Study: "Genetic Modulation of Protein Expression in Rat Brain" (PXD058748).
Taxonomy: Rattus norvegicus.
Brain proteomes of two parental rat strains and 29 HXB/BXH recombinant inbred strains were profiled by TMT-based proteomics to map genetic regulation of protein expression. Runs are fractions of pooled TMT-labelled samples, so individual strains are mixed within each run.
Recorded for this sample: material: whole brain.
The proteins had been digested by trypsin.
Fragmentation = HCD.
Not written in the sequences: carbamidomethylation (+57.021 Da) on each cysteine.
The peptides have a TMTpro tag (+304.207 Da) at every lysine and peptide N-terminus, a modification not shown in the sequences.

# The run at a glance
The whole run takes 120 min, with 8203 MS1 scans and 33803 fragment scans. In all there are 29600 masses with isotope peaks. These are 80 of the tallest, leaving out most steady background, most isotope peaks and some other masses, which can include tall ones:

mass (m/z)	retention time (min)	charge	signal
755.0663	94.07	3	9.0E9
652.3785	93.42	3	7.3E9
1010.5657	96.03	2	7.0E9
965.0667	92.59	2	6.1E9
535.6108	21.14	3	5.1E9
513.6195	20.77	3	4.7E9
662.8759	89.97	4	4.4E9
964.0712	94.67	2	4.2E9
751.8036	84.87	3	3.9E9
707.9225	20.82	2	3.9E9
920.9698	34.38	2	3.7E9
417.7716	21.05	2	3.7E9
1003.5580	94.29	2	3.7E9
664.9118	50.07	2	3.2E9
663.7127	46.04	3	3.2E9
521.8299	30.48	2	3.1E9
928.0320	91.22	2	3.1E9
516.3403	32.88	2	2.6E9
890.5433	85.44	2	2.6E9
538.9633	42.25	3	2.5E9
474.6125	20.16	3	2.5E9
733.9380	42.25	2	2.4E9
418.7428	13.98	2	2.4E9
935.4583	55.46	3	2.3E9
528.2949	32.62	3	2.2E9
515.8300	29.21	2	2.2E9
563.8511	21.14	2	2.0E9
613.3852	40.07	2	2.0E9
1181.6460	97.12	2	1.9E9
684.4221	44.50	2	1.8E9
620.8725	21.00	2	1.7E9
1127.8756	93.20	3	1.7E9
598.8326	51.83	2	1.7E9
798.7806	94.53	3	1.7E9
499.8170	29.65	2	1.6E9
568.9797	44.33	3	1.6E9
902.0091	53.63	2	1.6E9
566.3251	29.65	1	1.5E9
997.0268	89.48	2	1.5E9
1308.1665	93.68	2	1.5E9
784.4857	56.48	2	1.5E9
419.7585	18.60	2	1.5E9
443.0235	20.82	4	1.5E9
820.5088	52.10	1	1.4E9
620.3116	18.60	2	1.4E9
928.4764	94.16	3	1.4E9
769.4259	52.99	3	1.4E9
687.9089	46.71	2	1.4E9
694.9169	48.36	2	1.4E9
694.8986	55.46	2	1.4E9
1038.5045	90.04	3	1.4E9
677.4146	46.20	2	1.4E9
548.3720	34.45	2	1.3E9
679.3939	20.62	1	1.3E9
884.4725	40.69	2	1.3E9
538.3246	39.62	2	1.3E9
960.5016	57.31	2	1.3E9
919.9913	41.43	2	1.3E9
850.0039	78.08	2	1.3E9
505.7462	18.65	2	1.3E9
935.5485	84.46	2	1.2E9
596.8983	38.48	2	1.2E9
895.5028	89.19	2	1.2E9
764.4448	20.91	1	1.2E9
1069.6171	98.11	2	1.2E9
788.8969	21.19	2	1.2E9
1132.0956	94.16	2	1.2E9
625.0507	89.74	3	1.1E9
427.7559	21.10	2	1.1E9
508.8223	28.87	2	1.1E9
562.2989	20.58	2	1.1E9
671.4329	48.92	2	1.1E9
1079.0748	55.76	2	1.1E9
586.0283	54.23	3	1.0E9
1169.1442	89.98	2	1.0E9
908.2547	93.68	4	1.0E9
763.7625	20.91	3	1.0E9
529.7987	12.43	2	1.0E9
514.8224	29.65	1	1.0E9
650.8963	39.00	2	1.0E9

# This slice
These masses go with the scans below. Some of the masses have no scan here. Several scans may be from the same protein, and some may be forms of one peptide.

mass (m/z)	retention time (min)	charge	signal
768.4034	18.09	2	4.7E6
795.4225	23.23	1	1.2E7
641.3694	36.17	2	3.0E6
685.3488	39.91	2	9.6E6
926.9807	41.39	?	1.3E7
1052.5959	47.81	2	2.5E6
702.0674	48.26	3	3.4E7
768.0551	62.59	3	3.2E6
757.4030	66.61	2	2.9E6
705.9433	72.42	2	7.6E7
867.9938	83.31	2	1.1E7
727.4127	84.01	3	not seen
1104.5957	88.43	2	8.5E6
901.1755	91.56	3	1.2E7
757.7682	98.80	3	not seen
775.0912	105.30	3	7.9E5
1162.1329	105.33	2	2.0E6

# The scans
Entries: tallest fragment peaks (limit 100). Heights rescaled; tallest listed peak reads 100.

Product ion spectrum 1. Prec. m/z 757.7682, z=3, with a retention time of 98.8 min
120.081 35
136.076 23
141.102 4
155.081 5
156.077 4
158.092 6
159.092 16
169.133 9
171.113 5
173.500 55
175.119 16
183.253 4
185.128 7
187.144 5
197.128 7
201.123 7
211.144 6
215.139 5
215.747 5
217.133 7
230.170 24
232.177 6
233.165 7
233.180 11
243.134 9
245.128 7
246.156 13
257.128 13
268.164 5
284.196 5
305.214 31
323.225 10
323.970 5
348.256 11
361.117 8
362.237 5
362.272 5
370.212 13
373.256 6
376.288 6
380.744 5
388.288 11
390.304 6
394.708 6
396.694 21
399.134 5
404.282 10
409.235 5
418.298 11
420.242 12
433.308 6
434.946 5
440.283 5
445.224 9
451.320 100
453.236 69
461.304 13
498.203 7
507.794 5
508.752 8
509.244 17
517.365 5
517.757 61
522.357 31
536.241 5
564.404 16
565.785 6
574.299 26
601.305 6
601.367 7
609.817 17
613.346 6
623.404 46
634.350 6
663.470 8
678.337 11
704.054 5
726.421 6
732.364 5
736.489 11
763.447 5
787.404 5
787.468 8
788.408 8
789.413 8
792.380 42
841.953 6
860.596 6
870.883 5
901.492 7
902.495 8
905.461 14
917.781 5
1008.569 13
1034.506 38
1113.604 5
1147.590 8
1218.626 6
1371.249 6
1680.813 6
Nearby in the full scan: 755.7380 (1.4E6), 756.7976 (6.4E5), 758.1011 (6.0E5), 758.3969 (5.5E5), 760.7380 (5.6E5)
Peak labels: y1 +K = 451.320, y2 +A = 522.357, y3 +T = 623.404, y4 +L = 736.489, b1 +D = 420.242, b4 +SNG = 678.337, b5 +N = 792.380, b6 +L = 905.461, b7 +E = 1034.506, b8 +L = 1147.590, b9 +A = 1218.626, y1-H2O = 433.308, internal-LAV = 284.196, immonium F = 120.081, cleaved tag = 305.214
Matches:
1. DSNGNLELAVAFLTAK	99%
Source protein: Ubiquitin carboxyl-terminal hydrolase 25 (Usp25, A0A8I5ZPF8)

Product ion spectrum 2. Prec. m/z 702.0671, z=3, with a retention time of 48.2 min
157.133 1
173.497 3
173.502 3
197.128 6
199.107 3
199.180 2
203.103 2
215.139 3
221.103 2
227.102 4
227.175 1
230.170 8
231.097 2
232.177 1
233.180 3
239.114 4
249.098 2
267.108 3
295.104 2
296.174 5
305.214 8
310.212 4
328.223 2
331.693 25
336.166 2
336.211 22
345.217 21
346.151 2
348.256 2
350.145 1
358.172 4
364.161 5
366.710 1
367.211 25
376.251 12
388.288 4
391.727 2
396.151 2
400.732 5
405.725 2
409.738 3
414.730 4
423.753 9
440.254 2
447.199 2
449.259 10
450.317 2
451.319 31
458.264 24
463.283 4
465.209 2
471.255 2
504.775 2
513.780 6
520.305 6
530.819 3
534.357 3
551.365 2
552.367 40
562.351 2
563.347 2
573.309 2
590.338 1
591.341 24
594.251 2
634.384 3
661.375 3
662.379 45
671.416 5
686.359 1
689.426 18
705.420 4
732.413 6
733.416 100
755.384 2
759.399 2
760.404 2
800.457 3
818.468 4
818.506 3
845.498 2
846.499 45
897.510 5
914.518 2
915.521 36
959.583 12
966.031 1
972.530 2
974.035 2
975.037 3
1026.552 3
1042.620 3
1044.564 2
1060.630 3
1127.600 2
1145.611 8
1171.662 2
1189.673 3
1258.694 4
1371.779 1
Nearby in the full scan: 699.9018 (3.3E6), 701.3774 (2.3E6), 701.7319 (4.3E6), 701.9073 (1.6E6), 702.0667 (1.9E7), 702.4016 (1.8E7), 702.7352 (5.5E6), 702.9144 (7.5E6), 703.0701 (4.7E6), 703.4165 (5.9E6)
Peak labels: y1 +K = 451.319, y2 +T = 552.367, y3 +H = 689.426, y3²⁺ = 345.217, y4 +E = 818.468, y4²⁺ = 409.738, y5 +P = 915.521, y5²⁺ = 458.264, y6 +E = 1044.564, y7 +T = 1145.611, y7²⁺ = 573.309, y8 +I = 1258.694, y9 +I = 1371.779, b1 +A = 376.251, b2 +S = 463.283, b3 +G = 520.305, b4 +A = 591.341, b5 +A = 662.379, b6 +A = 733.416, b7 +I = 846.499, b8 +I = 959.583, b9 +T = 1060.630, b10 +E = 1189.673, y2-H2O = 534.357, y3-H2O = 671.416, y3-H2O²⁺ = 336.211, y4-H2O = 800.457, y4-H2O²⁺ = 400.732, y5-H2O = 897.510, y5-H2O²⁺ = 449.259, y6-H2O = 1026.552, y6-H2O²⁺ = 513.780, y7-H2O = 1127.600, b9-H2O = 1042.620, b10-H2O = 1171.662, a1 = 348.256, a4 = 563.347, a5 = 634.384, a6 = 705.420, a7 = 818.506, internal-IT-H2O = 197.128, internal-EP-CO = 199.107, internal-II-CO = 199.180, internal-TE-CO = 203.103, internal-IT = 215.139, internal-HT-H2O = 221.103, internal-EP = 227.102, internal-II = 227.175, internal-TE = 231.097, internal-HT = 239.114, internal-EH-H2O = 249.098, internal-EH = 267.108, internal-IIT-H2O = 310.212, internal-IIT = 328.223, internal-PEH-H2O = 346.151, internal-PEH = 364.161, internal-PEHT = 465.209, cleaved tag = 305.214
Matches:
1. ASGAAAIITEPEHTK	99%
Source protein: Protein RCC2 (Rcc2, F1LVV4)

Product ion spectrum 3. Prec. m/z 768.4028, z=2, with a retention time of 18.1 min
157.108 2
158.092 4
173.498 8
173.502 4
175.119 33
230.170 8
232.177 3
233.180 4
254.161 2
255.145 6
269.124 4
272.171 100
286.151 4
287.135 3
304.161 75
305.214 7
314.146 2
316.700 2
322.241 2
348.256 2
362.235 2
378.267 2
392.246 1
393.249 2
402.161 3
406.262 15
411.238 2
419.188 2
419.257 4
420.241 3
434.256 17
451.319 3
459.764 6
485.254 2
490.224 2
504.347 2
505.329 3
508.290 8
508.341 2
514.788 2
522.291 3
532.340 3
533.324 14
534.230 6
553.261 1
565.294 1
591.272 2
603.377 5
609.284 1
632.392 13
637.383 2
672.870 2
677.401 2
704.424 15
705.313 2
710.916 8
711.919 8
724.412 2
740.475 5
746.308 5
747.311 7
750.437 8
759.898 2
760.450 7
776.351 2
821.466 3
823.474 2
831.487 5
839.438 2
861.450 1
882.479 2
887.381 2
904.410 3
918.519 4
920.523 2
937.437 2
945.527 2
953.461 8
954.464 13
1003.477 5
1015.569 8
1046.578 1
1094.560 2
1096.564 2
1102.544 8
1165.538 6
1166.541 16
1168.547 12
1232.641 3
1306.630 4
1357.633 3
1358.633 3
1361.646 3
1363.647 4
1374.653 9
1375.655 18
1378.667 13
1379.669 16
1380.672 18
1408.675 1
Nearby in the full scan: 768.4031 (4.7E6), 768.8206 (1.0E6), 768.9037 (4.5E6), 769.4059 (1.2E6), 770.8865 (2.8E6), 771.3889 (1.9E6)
Peak labels: y1 +R = 175.119, y2 +E = 304.161, y3 +D = 419.188, y4 +A = 490.224, y5 +T = 591.272, y6 +N = 705.313, y7 +A = 776.351, y8 +Q = 904.410, y9 +V = 1003.477, y10 +V = 1102.544, b1 +E = 434.256, b2 +V = 533.324, b3 +V = 632.392, b4 +Q = 760.450, b5 +A = 831.487, b6 +N = 945.527, b7 +T = 1046.578, b9 +AD = 1232.641, y1-H2O = 157.108, y1-NH3 = 158.092, y2-H2O = 286.151, y2-NH3 = 287.135, y3-NH3 = 402.161, y8-NH3 = 887.381, a1 = 406.262, a2 = 505.329, internal-QAN = 314.146, cleaved tag = 305.214
Matches:
1. EVVQANTADER	99%
Source protein: Sestrin 3 (Sesn3, A0ABK0LZQ4)

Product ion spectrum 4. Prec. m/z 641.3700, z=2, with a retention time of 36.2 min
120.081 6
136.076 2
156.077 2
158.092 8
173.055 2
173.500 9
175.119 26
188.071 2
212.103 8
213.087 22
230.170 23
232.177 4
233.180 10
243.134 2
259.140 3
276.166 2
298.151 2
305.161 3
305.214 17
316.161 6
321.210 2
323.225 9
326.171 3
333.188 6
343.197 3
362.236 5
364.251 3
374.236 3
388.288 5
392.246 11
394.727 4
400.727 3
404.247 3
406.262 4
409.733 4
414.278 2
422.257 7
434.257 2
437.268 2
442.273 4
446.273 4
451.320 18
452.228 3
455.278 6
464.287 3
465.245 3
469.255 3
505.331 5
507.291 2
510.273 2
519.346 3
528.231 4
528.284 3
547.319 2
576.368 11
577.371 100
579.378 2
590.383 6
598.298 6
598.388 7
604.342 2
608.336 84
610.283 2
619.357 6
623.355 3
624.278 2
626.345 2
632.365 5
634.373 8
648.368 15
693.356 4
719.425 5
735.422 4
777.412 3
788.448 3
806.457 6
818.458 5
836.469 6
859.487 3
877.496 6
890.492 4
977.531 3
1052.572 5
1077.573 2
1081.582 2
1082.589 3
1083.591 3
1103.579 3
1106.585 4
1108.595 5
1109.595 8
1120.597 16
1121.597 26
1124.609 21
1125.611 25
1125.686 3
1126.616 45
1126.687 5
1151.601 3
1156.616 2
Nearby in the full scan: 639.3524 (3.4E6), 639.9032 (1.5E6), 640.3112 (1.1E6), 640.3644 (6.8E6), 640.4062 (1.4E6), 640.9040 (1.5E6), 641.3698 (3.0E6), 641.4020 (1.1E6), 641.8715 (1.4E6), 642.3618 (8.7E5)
Peak labels: y1 +R = 175.119, y2 +T = 276.166, y3 +G = 333.188, y4 +L = 446.273, y5 +T = 547.319, y6 +T = 648.368, y7 +E = 777.412, y8 +I = 890.492, b1 +S = 392.246, b2 +I = 505.331, b3 +E = 634.373, b4 +T = 735.422, b5 +T = 836.469, y1-NH3 = 158.092, y2-NH3 = 259.140, y3-NH3 = 316.161, b5-H2O = 818.458, a1 = 364.251, prec-H2O²⁺ = 632.365, cleaved tag = 305.214
Matches:
1. SIETTLGTR	99%
Source protein: AarF domain-containing protein kinase 1 (Adck1, A0A8I5Y874)

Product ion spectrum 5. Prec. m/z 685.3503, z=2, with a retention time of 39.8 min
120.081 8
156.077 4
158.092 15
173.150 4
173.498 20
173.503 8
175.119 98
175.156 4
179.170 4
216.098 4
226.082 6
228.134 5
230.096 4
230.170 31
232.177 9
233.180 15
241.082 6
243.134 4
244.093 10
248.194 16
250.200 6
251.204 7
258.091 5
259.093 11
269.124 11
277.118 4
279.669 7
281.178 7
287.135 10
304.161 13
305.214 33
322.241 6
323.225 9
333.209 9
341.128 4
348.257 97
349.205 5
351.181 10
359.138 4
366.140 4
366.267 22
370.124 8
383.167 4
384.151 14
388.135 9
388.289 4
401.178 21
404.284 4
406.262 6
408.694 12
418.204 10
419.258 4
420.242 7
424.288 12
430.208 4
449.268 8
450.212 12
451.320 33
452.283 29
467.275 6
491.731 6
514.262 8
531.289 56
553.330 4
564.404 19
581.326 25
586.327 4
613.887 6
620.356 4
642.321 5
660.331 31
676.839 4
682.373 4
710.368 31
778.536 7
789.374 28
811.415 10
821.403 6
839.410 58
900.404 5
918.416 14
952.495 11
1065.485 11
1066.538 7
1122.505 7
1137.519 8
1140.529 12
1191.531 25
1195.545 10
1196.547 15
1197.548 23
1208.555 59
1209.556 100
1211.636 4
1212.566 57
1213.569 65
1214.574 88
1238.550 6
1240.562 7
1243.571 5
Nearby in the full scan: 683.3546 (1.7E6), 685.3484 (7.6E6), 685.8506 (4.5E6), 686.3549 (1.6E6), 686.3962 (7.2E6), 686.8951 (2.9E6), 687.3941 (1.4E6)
Peak labels: y1 +R = 175.119, y2 +E = 304.161, y3 +N = 418.204, y4 +L = 531.289, y5 +E = 660.331, y6 +E = 789.374, y7 +E = 918.416, b1 +F = 452.283, b2 +E = 581.326, b3 +E = 710.368, b4 +E = 839.410, b5 +L = 952.495, b6 +N = 1066.538, y1-NH3 = 158.092, y2-NH3 = 287.135, y3-NH3 = 401.178, y4-NH3 = 514.262, y5-H2O = 642.321, y7-H2O = 900.404, b4-H2O = 821.403, a1 = 424.288, a2 = 553.330, a3 = 682.373, a4 = 811.415, prec-NH3²⁺ = 676.839, internal-EEE-H2O = 370.124, internal-EEE = 388.135, immonium F = 120.081, cleaved tag = 305.214
Matches:
1. FEEELNER	99%
Source protein: Adenylate cyclase type 2 (Adcy2, P26769)

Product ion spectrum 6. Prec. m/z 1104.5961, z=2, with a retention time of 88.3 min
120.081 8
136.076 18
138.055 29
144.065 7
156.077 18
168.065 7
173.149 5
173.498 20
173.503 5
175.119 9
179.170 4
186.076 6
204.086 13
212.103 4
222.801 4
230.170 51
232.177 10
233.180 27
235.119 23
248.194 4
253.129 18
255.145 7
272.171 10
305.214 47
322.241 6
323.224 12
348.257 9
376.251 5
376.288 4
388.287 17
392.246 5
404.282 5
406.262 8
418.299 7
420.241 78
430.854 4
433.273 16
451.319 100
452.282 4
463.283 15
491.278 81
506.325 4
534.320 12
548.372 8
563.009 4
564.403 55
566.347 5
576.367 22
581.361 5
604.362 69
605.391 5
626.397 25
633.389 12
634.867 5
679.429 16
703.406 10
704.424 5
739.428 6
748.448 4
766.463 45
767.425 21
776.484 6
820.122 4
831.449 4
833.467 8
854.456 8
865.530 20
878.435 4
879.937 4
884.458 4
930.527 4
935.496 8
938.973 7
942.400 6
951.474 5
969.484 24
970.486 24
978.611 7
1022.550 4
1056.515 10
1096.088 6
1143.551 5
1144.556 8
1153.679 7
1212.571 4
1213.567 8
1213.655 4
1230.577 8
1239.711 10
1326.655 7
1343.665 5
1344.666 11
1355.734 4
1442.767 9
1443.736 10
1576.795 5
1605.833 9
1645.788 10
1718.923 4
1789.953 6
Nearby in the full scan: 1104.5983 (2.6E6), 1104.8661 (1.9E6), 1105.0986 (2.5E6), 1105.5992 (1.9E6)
Peak labels: y1 +K = 451.319, y2 +L = 564.403, y3 +D = 679.429, y4 +S = 766.463, y5 +V = 865.530, y6 +L = 978.611, y9 +SSS = 1239.711, b1 +D = 420.241, b2 +A = 491.278, b3 +I = 604.362, b4 +Y = 767.425, b5 +S = 854.456, b6 +D = 969.484, b7 +S = 1056.515, b8 +S = 1143.551, b9 +S = 1230.577, b10 +L = 1343.665, y4-H2O = 748.448, b6-H2O = 951.474, b9-H2O = 1212.571, a1 = 392.246, a2 = 463.283, a3 = 576.367, a4 = 739.428, prec-NH3²⁺ = 1096.088, immonium Y = 136.076, cleaved tag = 305.214, b6 M+1 = 970.486
Matches:
1. DAIYSDSSSLVSDLK	99%
Source protein: RCR-type E3 ubiquitin transferase (Mycbp2, A0A8I6A2N3)

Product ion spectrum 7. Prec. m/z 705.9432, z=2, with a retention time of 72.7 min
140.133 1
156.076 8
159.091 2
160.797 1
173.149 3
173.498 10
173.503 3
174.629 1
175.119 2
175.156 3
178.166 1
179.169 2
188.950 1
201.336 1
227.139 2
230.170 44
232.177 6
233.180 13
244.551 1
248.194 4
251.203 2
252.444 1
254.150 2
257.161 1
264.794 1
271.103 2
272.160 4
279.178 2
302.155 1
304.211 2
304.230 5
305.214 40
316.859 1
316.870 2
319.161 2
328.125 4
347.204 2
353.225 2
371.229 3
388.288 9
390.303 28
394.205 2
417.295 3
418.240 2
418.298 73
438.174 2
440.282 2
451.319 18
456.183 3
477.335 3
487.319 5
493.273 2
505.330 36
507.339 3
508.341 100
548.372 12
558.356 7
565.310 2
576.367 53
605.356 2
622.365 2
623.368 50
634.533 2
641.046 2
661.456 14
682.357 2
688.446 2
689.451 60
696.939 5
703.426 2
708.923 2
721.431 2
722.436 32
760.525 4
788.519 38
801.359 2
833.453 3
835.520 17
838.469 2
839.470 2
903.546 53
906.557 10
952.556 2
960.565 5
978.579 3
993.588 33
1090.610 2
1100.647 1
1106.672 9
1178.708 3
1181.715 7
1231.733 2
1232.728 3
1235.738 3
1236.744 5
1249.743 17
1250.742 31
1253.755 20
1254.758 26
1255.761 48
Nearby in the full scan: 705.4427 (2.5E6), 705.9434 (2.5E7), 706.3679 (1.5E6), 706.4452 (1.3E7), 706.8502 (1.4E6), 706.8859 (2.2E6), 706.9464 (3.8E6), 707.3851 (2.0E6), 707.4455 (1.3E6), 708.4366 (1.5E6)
Peak labels: y1 +K = 451.319, y2 +G = 508.341, y3 +D = 623.368, y4 +V = 722.436, y5 +L = 835.520, y6 +A = 906.557, y7 +S = 993.588, b1 +L = 418.298, b2 +S = 505.330, b3 +A = 576.367, b4 +L = 689.451, b5 +V = 788.519, b6 +D = 903.546, b7 +G = 960.565, y3-H2O = 605.356, b2-H2O = 487.319, b3-H2O = 558.356, a1 = 390.303, a2 = 477.335, a3 = 548.372, a4 = 661.456, a5 = 760.525, prec-H2O²⁺ = 696.939, internal-SAL-H2O = 254.150, internal-SAL = 272.160, internal-SALV = 371.229, cleaved tag = 305.214
Matches:
1. LSALVDGK	50%
2. ISALVDGK	50%
Leucine and isoleucine cannot be told apart here.
Source protein: Non-selective voltage-gated ion channel VDAC2 (Vdac2, P81155) (or a close relative)

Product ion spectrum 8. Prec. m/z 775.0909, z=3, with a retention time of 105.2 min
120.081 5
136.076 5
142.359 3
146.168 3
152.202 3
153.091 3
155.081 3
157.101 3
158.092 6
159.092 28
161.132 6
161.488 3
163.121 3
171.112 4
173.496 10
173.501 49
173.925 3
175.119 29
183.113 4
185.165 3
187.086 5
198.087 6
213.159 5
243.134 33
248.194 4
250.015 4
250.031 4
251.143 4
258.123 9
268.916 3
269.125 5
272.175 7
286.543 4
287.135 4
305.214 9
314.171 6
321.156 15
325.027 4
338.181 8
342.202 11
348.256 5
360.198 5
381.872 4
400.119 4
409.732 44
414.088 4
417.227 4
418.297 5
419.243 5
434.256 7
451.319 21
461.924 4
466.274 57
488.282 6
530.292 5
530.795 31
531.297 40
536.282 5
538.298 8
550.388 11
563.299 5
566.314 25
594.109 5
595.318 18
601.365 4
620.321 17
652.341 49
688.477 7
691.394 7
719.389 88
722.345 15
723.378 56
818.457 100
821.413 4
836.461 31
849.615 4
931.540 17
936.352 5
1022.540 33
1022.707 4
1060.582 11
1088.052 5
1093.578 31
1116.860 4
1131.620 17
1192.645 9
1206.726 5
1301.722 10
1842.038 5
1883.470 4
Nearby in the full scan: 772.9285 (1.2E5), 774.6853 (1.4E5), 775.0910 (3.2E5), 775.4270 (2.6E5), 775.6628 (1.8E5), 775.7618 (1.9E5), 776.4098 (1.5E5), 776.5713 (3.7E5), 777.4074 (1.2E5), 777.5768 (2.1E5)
Peak labels: y1 +R = 175.119, y2 +Y = 338.181, y4 +TV = 538.298, y5 +G = 595.318, y6 +G = 652.341, y7 +A = 723.378, y8 +L = 836.461, y9 +W = 1022.540, y10 +A = 1093.578, y11 +V = 1192.645, b1 +E = 434.256, b2 +E = 563.299, b3 +G = 620.321, b4 +V = 719.389, b5 +V = 818.457, b6 +L = 931.540, b7 +E = 1060.582, b8 +A = 1131.620, b10 +VA = 1301.722, y1-NH3 = 158.092, y2-NH3 = 321.156, y8-H2O²⁺ = 409.732, a4 = 691.394, internal-AV = 171.112, internal-VL-CO = 185.165, internal-VL = 213.159, internal-LE = 243.134, internal-AW = 258.123, internal-AGGT = 287.135, internal-LEA = 314.171, internal-VLE = 342.202, immonium Y = 136.076, immonium W = 159.092, cleaved tag = 305.214
Matches:
1. EEGVVLEAVAWLAGGTVYR	99%
Source protein: Immunoglobulin superfamily member 8 (Igsf8, A0A8I6ANQ3)

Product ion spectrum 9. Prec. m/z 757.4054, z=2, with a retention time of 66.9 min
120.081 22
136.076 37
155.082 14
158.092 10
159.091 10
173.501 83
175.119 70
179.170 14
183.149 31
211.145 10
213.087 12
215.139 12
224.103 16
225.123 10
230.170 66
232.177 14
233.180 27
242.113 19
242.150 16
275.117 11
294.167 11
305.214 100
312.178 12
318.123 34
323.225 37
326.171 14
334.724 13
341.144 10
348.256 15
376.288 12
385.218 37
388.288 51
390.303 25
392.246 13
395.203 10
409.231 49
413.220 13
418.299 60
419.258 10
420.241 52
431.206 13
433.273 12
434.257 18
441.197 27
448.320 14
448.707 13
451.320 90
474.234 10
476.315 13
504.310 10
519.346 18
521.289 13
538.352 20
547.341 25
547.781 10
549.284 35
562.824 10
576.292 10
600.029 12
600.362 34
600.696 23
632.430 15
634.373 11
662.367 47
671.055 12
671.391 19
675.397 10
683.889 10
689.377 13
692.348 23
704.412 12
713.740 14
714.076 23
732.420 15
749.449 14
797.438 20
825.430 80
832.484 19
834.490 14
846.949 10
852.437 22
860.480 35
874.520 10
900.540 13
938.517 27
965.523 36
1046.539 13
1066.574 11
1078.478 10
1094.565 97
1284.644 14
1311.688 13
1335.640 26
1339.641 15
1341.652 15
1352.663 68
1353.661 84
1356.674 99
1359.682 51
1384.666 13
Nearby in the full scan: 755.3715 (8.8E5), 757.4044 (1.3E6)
Peak labels: y1 +R = 175.119, y4 +QLC = 576.292, y5 +I = 689.377, y6 +Y = 852.437, y7 +L = 965.523, y8 +E = 1094.565, y8²⁺ = 547.781, b1 +D = 420.241, b2 +E = 549.284, b3 +L = 662.367, b4 +Y = 825.430, b5 +I = 938.517, b6 +Q = 1066.574, y1-NH3 = 158.092, y2-NH3 = 318.123, y3-NH3 = 431.206, a1 = 392.246, a2 = 521.289, a3 = 634.373, a4 = 797.438, immonium Y = 136.076, cleaved tag = 305.214
Matches:
1. DELYIQLCR	99%
Source protein: Rho GTPase-activating protein 39 (Arhgap39, A6HSD4)

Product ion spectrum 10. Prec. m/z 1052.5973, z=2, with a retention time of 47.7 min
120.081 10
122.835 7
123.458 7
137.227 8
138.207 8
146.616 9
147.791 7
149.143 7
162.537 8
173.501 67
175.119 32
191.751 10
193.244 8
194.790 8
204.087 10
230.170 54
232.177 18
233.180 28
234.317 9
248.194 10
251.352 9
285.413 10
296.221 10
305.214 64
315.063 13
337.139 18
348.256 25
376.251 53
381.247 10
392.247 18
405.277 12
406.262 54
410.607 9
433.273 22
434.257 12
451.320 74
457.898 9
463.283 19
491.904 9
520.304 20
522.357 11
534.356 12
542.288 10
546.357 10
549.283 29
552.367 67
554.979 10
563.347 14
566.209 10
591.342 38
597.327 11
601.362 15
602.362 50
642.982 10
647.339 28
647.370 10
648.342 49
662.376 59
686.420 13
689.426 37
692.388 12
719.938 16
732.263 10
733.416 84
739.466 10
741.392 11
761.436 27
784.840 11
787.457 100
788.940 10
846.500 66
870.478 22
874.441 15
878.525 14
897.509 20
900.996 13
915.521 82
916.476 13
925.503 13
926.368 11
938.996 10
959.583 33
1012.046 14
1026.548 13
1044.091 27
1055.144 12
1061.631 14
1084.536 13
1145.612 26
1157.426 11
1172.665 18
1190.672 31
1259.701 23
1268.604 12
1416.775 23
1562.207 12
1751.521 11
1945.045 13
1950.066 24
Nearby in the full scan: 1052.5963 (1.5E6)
Same neutral mass as scan 2, at another charge and at about the same time. Shared peaks include that scan's b6, b7, b8, y1, y2, y3, y5 and y7.
Peak labels: y1 +K = 451.320, y2 +T = 552.367, y3 +H = 689.426, y5 +PE = 915.521, y7 +TE = 1145.612, b1 +A = 376.251, b2 +S = 463.283, b3 +G = 520.304, b4 +A = 591.342, b5 +A = 662.376, b6 +A = 733.416, b7 +I = 846.500, b8 +I = 959.583, y2-H2O = 534.356, y5-H2O = 897.509, y6-H2O = 1026.548, a1 = 348.256, a4 = 563.347, prec-NH3²⁺ = 1044.091, cleaved tag = 305.214
Matches:
1. ASGAAAIITEPEHTK	99%
Source protein: Protein RCC2 (Rcc2, F1LVV4)

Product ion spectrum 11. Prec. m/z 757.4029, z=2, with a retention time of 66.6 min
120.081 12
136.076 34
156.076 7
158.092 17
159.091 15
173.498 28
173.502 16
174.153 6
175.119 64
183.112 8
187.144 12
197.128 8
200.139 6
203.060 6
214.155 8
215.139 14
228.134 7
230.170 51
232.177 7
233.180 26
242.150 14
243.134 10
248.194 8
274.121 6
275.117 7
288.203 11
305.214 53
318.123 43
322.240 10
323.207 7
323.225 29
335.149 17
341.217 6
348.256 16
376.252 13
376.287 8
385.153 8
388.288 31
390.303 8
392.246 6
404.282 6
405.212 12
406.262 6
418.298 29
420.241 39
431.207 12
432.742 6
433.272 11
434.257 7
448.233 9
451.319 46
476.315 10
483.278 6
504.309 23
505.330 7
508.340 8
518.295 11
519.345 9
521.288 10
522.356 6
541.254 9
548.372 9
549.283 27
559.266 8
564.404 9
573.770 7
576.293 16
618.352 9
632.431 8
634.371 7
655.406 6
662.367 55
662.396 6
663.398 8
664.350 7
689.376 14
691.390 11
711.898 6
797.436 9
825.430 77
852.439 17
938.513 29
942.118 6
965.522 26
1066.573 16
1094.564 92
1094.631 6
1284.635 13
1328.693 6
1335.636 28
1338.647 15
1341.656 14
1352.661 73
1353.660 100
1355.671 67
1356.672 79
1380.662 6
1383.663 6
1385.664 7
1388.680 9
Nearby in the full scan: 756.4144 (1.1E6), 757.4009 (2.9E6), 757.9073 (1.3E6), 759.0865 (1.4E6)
Same precursor as scan 9 and at about the same time. The peaks in common include scan 9's b5, b6, y1, y4, y5, y6, y7 and y8.
Peak labels: y1 +R = 175.119, y2 +C = 335.149, y3 +L = 448.233, y4 +Q = 576.293, y5 +I = 689.376, y6 +Y = 852.439, y7 +L = 965.522, y8 +E = 1094.564, b1 +D = 420.241, b2 +E = 549.283, b3 +L = 662.367, b4 +Y = 825.430, b5 +I = 938.513, b6 +Q = 1066.573, y1-NH3 = 158.092, y2-NH3 = 318.123, y3-NH3 = 431.207, y4-NH3 = 559.266, a1 = 392.246, a2 = 521.288, a3 = 634.371, a4 = 797.436, internal-YIQ = 405.212, internal-LYIQ = 518.295, immonium Y = 136.076, cleaved tag = 305.214
Matches:
1. DELYIQLCR	99%
Source protein: Rho GTPase-activating protein 39 (Arhgap39, A6HSD4)

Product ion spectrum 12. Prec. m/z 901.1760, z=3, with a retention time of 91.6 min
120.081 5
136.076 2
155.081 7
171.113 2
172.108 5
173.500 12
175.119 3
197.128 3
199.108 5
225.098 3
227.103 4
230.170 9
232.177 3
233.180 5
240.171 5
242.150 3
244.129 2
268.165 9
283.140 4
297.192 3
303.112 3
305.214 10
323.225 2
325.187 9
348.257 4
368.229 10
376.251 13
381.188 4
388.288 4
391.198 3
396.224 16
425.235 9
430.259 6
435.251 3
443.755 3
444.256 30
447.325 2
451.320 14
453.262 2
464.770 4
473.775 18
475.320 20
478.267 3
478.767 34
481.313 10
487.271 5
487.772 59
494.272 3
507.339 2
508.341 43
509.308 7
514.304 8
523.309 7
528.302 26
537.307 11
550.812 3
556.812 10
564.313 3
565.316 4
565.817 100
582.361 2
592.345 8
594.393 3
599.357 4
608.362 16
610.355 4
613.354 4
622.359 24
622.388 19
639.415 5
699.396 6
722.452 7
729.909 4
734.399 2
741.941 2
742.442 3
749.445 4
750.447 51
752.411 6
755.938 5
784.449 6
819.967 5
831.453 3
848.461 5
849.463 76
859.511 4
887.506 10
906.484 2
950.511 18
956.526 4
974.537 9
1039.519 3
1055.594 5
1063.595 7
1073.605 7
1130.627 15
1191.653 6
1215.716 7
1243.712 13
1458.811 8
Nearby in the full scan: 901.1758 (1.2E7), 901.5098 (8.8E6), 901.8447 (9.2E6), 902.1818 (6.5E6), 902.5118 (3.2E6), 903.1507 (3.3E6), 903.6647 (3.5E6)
Peak labels: y1 +K = 451.320, y2 +G = 508.341, y4 +ED = 752.411, y5 +P = 849.463, y5²⁺ = 425.235, y6 +T = 950.511, y7 +L = 1063.595, y9 +GA = 1191.653, y12 +PGL = 1458.811, y12²⁺ = 729.909, b1 +A = 376.251, b2 +V = 475.320, b3 +F = 622.388, b4 +Q = 750.447, b5 +H = 887.506, b5²⁺ = 444.256, b6 +S = 974.537, b6²⁺ = 487.772, b7 +V = 1073.605, b7²⁺ = 537.307, b8 +G = 1130.627, b8²⁺ = 565.817, b9 +L = 1243.712, b9²⁺ = 622.359, b11²⁺ +PG = 699.396, b12²⁺ +L = 755.938, b13²⁺ +G = 784.449, b14²⁺ +A = 819.967, y4-H2O = 734.399, y5-H2O = 831.453, b5-H2O²⁺ = 435.251, b6-H2O = 956.526, b6-H2O²⁺ = 478.767, b7-H2O = 1055.594, b7-H2O²⁺ = 528.302, b8-H2O²⁺ = 556.812, b9-H2O²⁺ = 613.354, a1 = 348.257, a2 = 447.325, a3 = 594.393, a4 = 722.452, a5 = 859.511, a9 = 1215.716, internal-PG = 155.081, internal-GL = 171.113, internal-TP = 199.108, internal-HS = 225.098, internal-PE = 227.103, internal-LGA = 242.150, internal-SVG = 244.129, internal-GLP = 268.165, internal-GLPG = 325.187, internal-HSVG = 381.188, internal-PGLGA = 396.224, internal-PGLGAL = 509.308, immonium F = 120.081, cleaved tag = 305.214
Matches:
1. AVFQHSVGLPGLGALTPEDGK	99%
Source protein: Protein ABHD1 (Abhd1, Q5RK23)

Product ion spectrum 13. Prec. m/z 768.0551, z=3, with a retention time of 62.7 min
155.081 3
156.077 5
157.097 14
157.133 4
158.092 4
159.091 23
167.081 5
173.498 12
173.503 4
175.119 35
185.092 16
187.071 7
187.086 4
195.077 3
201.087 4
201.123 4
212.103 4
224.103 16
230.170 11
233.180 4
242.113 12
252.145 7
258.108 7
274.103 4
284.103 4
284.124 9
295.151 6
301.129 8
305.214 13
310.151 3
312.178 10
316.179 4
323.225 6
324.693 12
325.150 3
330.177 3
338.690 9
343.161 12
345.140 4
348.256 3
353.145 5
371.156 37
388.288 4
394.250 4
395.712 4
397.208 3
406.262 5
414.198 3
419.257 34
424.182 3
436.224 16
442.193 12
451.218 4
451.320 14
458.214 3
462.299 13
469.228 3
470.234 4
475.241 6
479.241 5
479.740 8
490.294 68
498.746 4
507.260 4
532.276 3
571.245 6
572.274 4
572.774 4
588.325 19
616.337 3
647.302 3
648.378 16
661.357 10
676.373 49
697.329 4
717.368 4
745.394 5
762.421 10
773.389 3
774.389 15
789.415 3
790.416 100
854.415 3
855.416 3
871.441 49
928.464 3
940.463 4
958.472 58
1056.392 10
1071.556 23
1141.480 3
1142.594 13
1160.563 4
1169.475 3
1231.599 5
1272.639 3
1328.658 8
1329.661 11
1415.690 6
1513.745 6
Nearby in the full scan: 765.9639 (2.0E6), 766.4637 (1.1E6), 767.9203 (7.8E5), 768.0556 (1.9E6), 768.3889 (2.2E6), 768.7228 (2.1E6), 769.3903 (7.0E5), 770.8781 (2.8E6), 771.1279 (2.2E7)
Peak labels: y1 +R = 175.119, y2 +H = 312.178, y3 +Y = 475.241, y4 +L = 588.325, y5 +E = 717.368, y6 +G = 774.389, y7 +P = 871.441, y7²⁺ = 436.224, y8 +S = 958.472, y8²⁺ = 479.740, y9 +I = 1071.556, y10 +A = 1142.594, y12 +GE = 1328.658, y13 +S = 1415.690, b1 +N = 419.257, b2 +A = 490.294, b3 +W = 676.373, b4 +N = 790.416, b8 = 1160.563, b9 +A = 1231.599, y1-NH3 = 158.092, y2-NH3 = 295.151, y3-NH3 = 458.214, y7-NH3 = 854.415, y8-H2O = 940.463, b4-NH3 = 773.389, a2 = 462.299, a3 = 648.378, a4 = 762.421, internal-PG = 155.081, internal-PS-CO = 157.097, internal-PS-H2O = 167.081, internal-PS = 185.092, internal-GE = 187.071, internal-EA = 201.087, internal-IS = 201.123, internal-NP = 212.103, internal-PSG-H2O = 224.103, internal-PSG = 242.113, internal-GEA = 258.108, internal-SGE = 274.103, internal-PGE = 284.124, internal-WN = 301.129, internal-SGEA = 345.140, internal-PSGE = 371.156, internal-PGEL = 397.208, internal-PSGEA = 442.193, internal-PGELYH = 697.329, immonium W = 159.091, cleaved tag = 305.214, y12 M+1 = 1329.661
Matches:
1. NAWNPSGEAISPGELYHR	99%
Source protein: HIRA interacting protein 3 (Hirip3, E9PSX7)

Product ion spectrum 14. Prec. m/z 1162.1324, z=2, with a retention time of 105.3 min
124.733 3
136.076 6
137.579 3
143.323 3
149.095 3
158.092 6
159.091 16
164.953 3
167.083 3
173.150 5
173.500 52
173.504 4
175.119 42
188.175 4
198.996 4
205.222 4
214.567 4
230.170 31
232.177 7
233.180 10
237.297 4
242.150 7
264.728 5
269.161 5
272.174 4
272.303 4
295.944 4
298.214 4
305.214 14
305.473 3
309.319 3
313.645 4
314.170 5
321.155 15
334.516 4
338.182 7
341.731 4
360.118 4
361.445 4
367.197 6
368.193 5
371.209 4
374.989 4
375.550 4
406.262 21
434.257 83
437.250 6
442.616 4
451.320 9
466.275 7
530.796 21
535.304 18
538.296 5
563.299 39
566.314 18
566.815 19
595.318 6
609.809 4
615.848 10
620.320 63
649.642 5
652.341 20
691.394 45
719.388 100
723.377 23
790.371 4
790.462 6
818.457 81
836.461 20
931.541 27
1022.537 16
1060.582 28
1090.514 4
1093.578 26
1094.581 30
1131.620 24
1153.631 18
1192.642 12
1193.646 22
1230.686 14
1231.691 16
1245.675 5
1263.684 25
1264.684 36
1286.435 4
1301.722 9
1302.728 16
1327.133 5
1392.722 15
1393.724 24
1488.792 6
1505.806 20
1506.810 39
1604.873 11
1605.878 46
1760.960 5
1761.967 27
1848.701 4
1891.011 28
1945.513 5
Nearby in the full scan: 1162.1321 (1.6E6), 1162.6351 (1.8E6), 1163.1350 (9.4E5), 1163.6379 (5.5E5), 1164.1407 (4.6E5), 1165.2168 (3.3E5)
Same neutral mass as scan 8, in a different charge state and at about the same time. Shared peaks include scan 8's y4, y5, y6, y7, y8, y9, y10 and y11.
Peak labels: y1 +R = 175.119, y2 +Y = 338.182, y3 +V = 437.250, y4 +T = 538.296, y5 +G = 595.318, y6 +G = 652.341, y7 +A = 723.377, y8 +L = 836.461, y9 +W = 1022.537, y10 +A = 1093.578, y11 +V = 1192.642, y12 +A = 1263.684, y13 +E = 1392.722, y14 +L = 1505.806, y15 +V = 1604.873, y17 +GV = 1760.960, b1 +E = 434.257, b2 +E = 563.299, b3 +G = 620.320, b4 +V = 719.388, b5 +V = 818.457, b6 +L = 931.541, b7 +E = 1060.582, b8 +A = 1131.620, b9 +V = 1230.686, b10 +A = 1301.722, y1-NH3 = 158.092, y2-NH3 = 321.155, y12-H2O = 1245.675, y14-NH3 = 1488.792, a1 = 406.262, a2 = 535.304, a4 = 691.394, a5 = 790.462, internal-AVA = 242.150, internal-LEA = 314.170, internal-AWL = 371.209, immonium Y = 136.076, immonium W = 159.091, cleaved tag = 305.214, y10 M+1 = 1094.581, b9 M+1 = 1231.691, y12 M+1 = 1264.684, y13 M+1 = 1393.724
Matches:
1. EEGVVLEAVAWLAGGTVYR	99%
Source protein: Immunoglobulin superfamily member 8 (Igsf8, A0A8I6ANQ3)

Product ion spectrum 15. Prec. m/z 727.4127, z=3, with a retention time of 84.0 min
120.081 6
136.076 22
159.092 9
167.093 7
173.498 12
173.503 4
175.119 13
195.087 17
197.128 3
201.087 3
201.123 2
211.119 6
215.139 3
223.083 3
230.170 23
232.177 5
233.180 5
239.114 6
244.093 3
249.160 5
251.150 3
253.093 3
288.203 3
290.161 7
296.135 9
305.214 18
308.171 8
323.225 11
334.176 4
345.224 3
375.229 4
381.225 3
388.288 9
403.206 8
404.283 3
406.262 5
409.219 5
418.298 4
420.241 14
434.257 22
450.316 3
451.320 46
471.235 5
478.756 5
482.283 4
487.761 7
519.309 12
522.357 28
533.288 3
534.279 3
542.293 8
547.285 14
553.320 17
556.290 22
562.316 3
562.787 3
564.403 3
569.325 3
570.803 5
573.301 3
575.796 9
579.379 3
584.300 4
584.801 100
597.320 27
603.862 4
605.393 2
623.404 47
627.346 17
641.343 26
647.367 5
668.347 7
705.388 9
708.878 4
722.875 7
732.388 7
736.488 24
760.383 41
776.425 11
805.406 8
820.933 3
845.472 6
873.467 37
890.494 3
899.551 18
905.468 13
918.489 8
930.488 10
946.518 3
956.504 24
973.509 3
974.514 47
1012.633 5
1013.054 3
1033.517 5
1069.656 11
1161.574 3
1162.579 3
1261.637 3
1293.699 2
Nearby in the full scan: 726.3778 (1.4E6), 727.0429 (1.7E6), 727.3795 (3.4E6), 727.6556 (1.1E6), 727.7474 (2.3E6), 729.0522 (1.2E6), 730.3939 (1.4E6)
Peak labels: y1 +K = 451.320, y2 +A = 522.357, y3 +T = 623.404, y4 +L = 736.488, y5 +Y = 899.551, y6 +L = 1012.633, y7 +G = 1069.656, y8²⁺ +H = 603.862, b1 +E = 434.257, b2 +Y = 597.320, b3 +Y = 760.383, b4 +L = 873.467, b5 +T = 974.514, b6²⁺ +H = 556.290, b7²⁺ +G = 584.801, b8²⁺ +L = 641.343, b9²⁺ +Y = 722.875, y3-H2O = 605.393, b5-H2O = 956.504, b6-H2O²⁺ = 547.285, b7-H2O²⁺ = 575.796, b11-H2O²⁺ = 820.933, a1 = 406.262, a2 = 569.325, a3 = 732.388, a4 = 845.472, a5 = 946.518, internal-HG-CO = 167.093, internal-HG = 195.087, internal-LT-H2O = 197.128, internal-TH-CO = 211.119, internal-LT = 215.139, internal-TH = 239.114, internal-THG = 296.135, internal-HGL = 308.171, internal-GLY = 334.176, internal-LTHG = 409.219, internal-HGLY = 471.235, immonium Y = 136.076, cleaved tag = 305.214
Matches:
1. EYYLTHGLYLTAK	99%
Source protein: GPI-anchor transamidase component PIGU (Pigu, Q8CHJ1)

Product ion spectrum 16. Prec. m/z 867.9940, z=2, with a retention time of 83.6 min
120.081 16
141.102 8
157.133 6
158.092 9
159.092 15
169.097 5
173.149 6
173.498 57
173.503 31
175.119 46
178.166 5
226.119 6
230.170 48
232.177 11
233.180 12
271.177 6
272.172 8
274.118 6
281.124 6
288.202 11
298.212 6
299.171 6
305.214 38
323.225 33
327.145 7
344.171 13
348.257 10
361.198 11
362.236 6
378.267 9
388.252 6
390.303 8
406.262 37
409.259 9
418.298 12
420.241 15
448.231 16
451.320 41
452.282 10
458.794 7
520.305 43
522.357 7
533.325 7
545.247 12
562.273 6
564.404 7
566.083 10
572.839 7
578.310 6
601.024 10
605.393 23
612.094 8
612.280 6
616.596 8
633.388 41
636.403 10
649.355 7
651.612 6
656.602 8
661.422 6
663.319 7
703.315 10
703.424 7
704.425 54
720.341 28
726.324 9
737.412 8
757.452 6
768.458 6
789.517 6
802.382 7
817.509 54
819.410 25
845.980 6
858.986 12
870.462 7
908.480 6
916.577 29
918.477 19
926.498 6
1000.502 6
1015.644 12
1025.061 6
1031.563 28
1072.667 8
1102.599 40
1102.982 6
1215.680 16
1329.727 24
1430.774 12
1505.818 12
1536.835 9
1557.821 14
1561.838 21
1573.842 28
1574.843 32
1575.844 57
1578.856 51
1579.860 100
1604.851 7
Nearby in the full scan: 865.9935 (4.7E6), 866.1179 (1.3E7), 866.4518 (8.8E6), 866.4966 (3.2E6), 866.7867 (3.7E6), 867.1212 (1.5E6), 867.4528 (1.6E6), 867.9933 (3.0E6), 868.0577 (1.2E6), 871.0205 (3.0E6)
Peak labels: y1 +R = 175.119, y2 +W = 361.198, y3 +S = 448.231, y4 +N = 562.273, y5 +T = 663.319, y6 +G = 720.341, y7 +V = 819.410, y8 +V = 918.477, y9 +L = 1031.563, y10 +A = 1102.599, y11 +L = 1215.680, y12 +N = 1329.727, b1 +T = 406.262, b2 +N = 520.305, b3 +L = 633.388, b4 +A = 704.425, b5 +L = 817.509, b6 +V = 916.577, b7 +V = 1015.644, b8 +G = 1072.667, y1-NH3 = 158.092, y2-NH3 = 344.171, y4-NH3 = 545.247, y6-NH3 = 703.315, y7-NH3 = 802.382, a1 = 378.267, a3 = 605.393, a5 = 789.517, prec-H2O²⁺ = 858.986, internal-LAL = 298.212, internal-NLA = 299.171, immonium W = 159.092, cleaved tag = 305.214
Matches:
1. TNLALVVGTNSWR	99%
Source protein: Sodium/calcium exchanger 1 (Slc8a1, Q01728)

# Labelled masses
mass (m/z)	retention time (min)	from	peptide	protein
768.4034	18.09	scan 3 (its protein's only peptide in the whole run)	EVVQANTADER	Sesn3 (rests on one peptide)
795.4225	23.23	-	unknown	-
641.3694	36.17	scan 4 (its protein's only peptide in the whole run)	SIETTLGTR	Adck1 (rests on one peptide)
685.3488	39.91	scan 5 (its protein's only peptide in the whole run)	FEEELNER	Adcy2 (rests on one peptide)
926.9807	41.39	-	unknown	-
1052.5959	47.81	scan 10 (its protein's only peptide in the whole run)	ASGAAAIITEPEHTK	Rcc2 (rests on one peptide)
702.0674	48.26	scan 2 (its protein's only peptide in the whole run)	ASGAAAIITEPEHTK	Rcc2 (rests on one peptide)
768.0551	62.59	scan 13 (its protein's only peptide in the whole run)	NAWNPSGEAISPGELYHR	Hirip3 (rests on one peptide)
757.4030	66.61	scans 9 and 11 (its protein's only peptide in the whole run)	DELYIQLCR	Arhgap39 (rests on one peptide)
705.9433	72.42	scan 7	LSALVDGK (I or L uncertain)	Vdac2 (or a close relative)
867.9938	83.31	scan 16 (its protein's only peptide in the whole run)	TNLALVVGTNSWR	Slc8a1 (rests on one peptide)
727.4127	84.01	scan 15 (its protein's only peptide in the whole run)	EYYLTHGLYLTAK	Pigu (rests on one peptide)
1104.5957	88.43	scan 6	DAIYSDSSSLVSDLK	Mycbp2
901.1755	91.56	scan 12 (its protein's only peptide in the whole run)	AVFQHSVGLPGLGALTPEDGK	Abhd1 (rests on one peptide)
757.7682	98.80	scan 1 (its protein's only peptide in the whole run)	DSNGNLELAVAFLTAK	Usp25 (rests on one peptide)
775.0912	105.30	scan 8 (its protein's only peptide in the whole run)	EEGVVLEAVAWLAGGTVYR	Igsf8 (rests on one peptide)
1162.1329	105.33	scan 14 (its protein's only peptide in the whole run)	EEGVVLEAVAWLAGGTVYR	Igsf8 (rests on one peptide)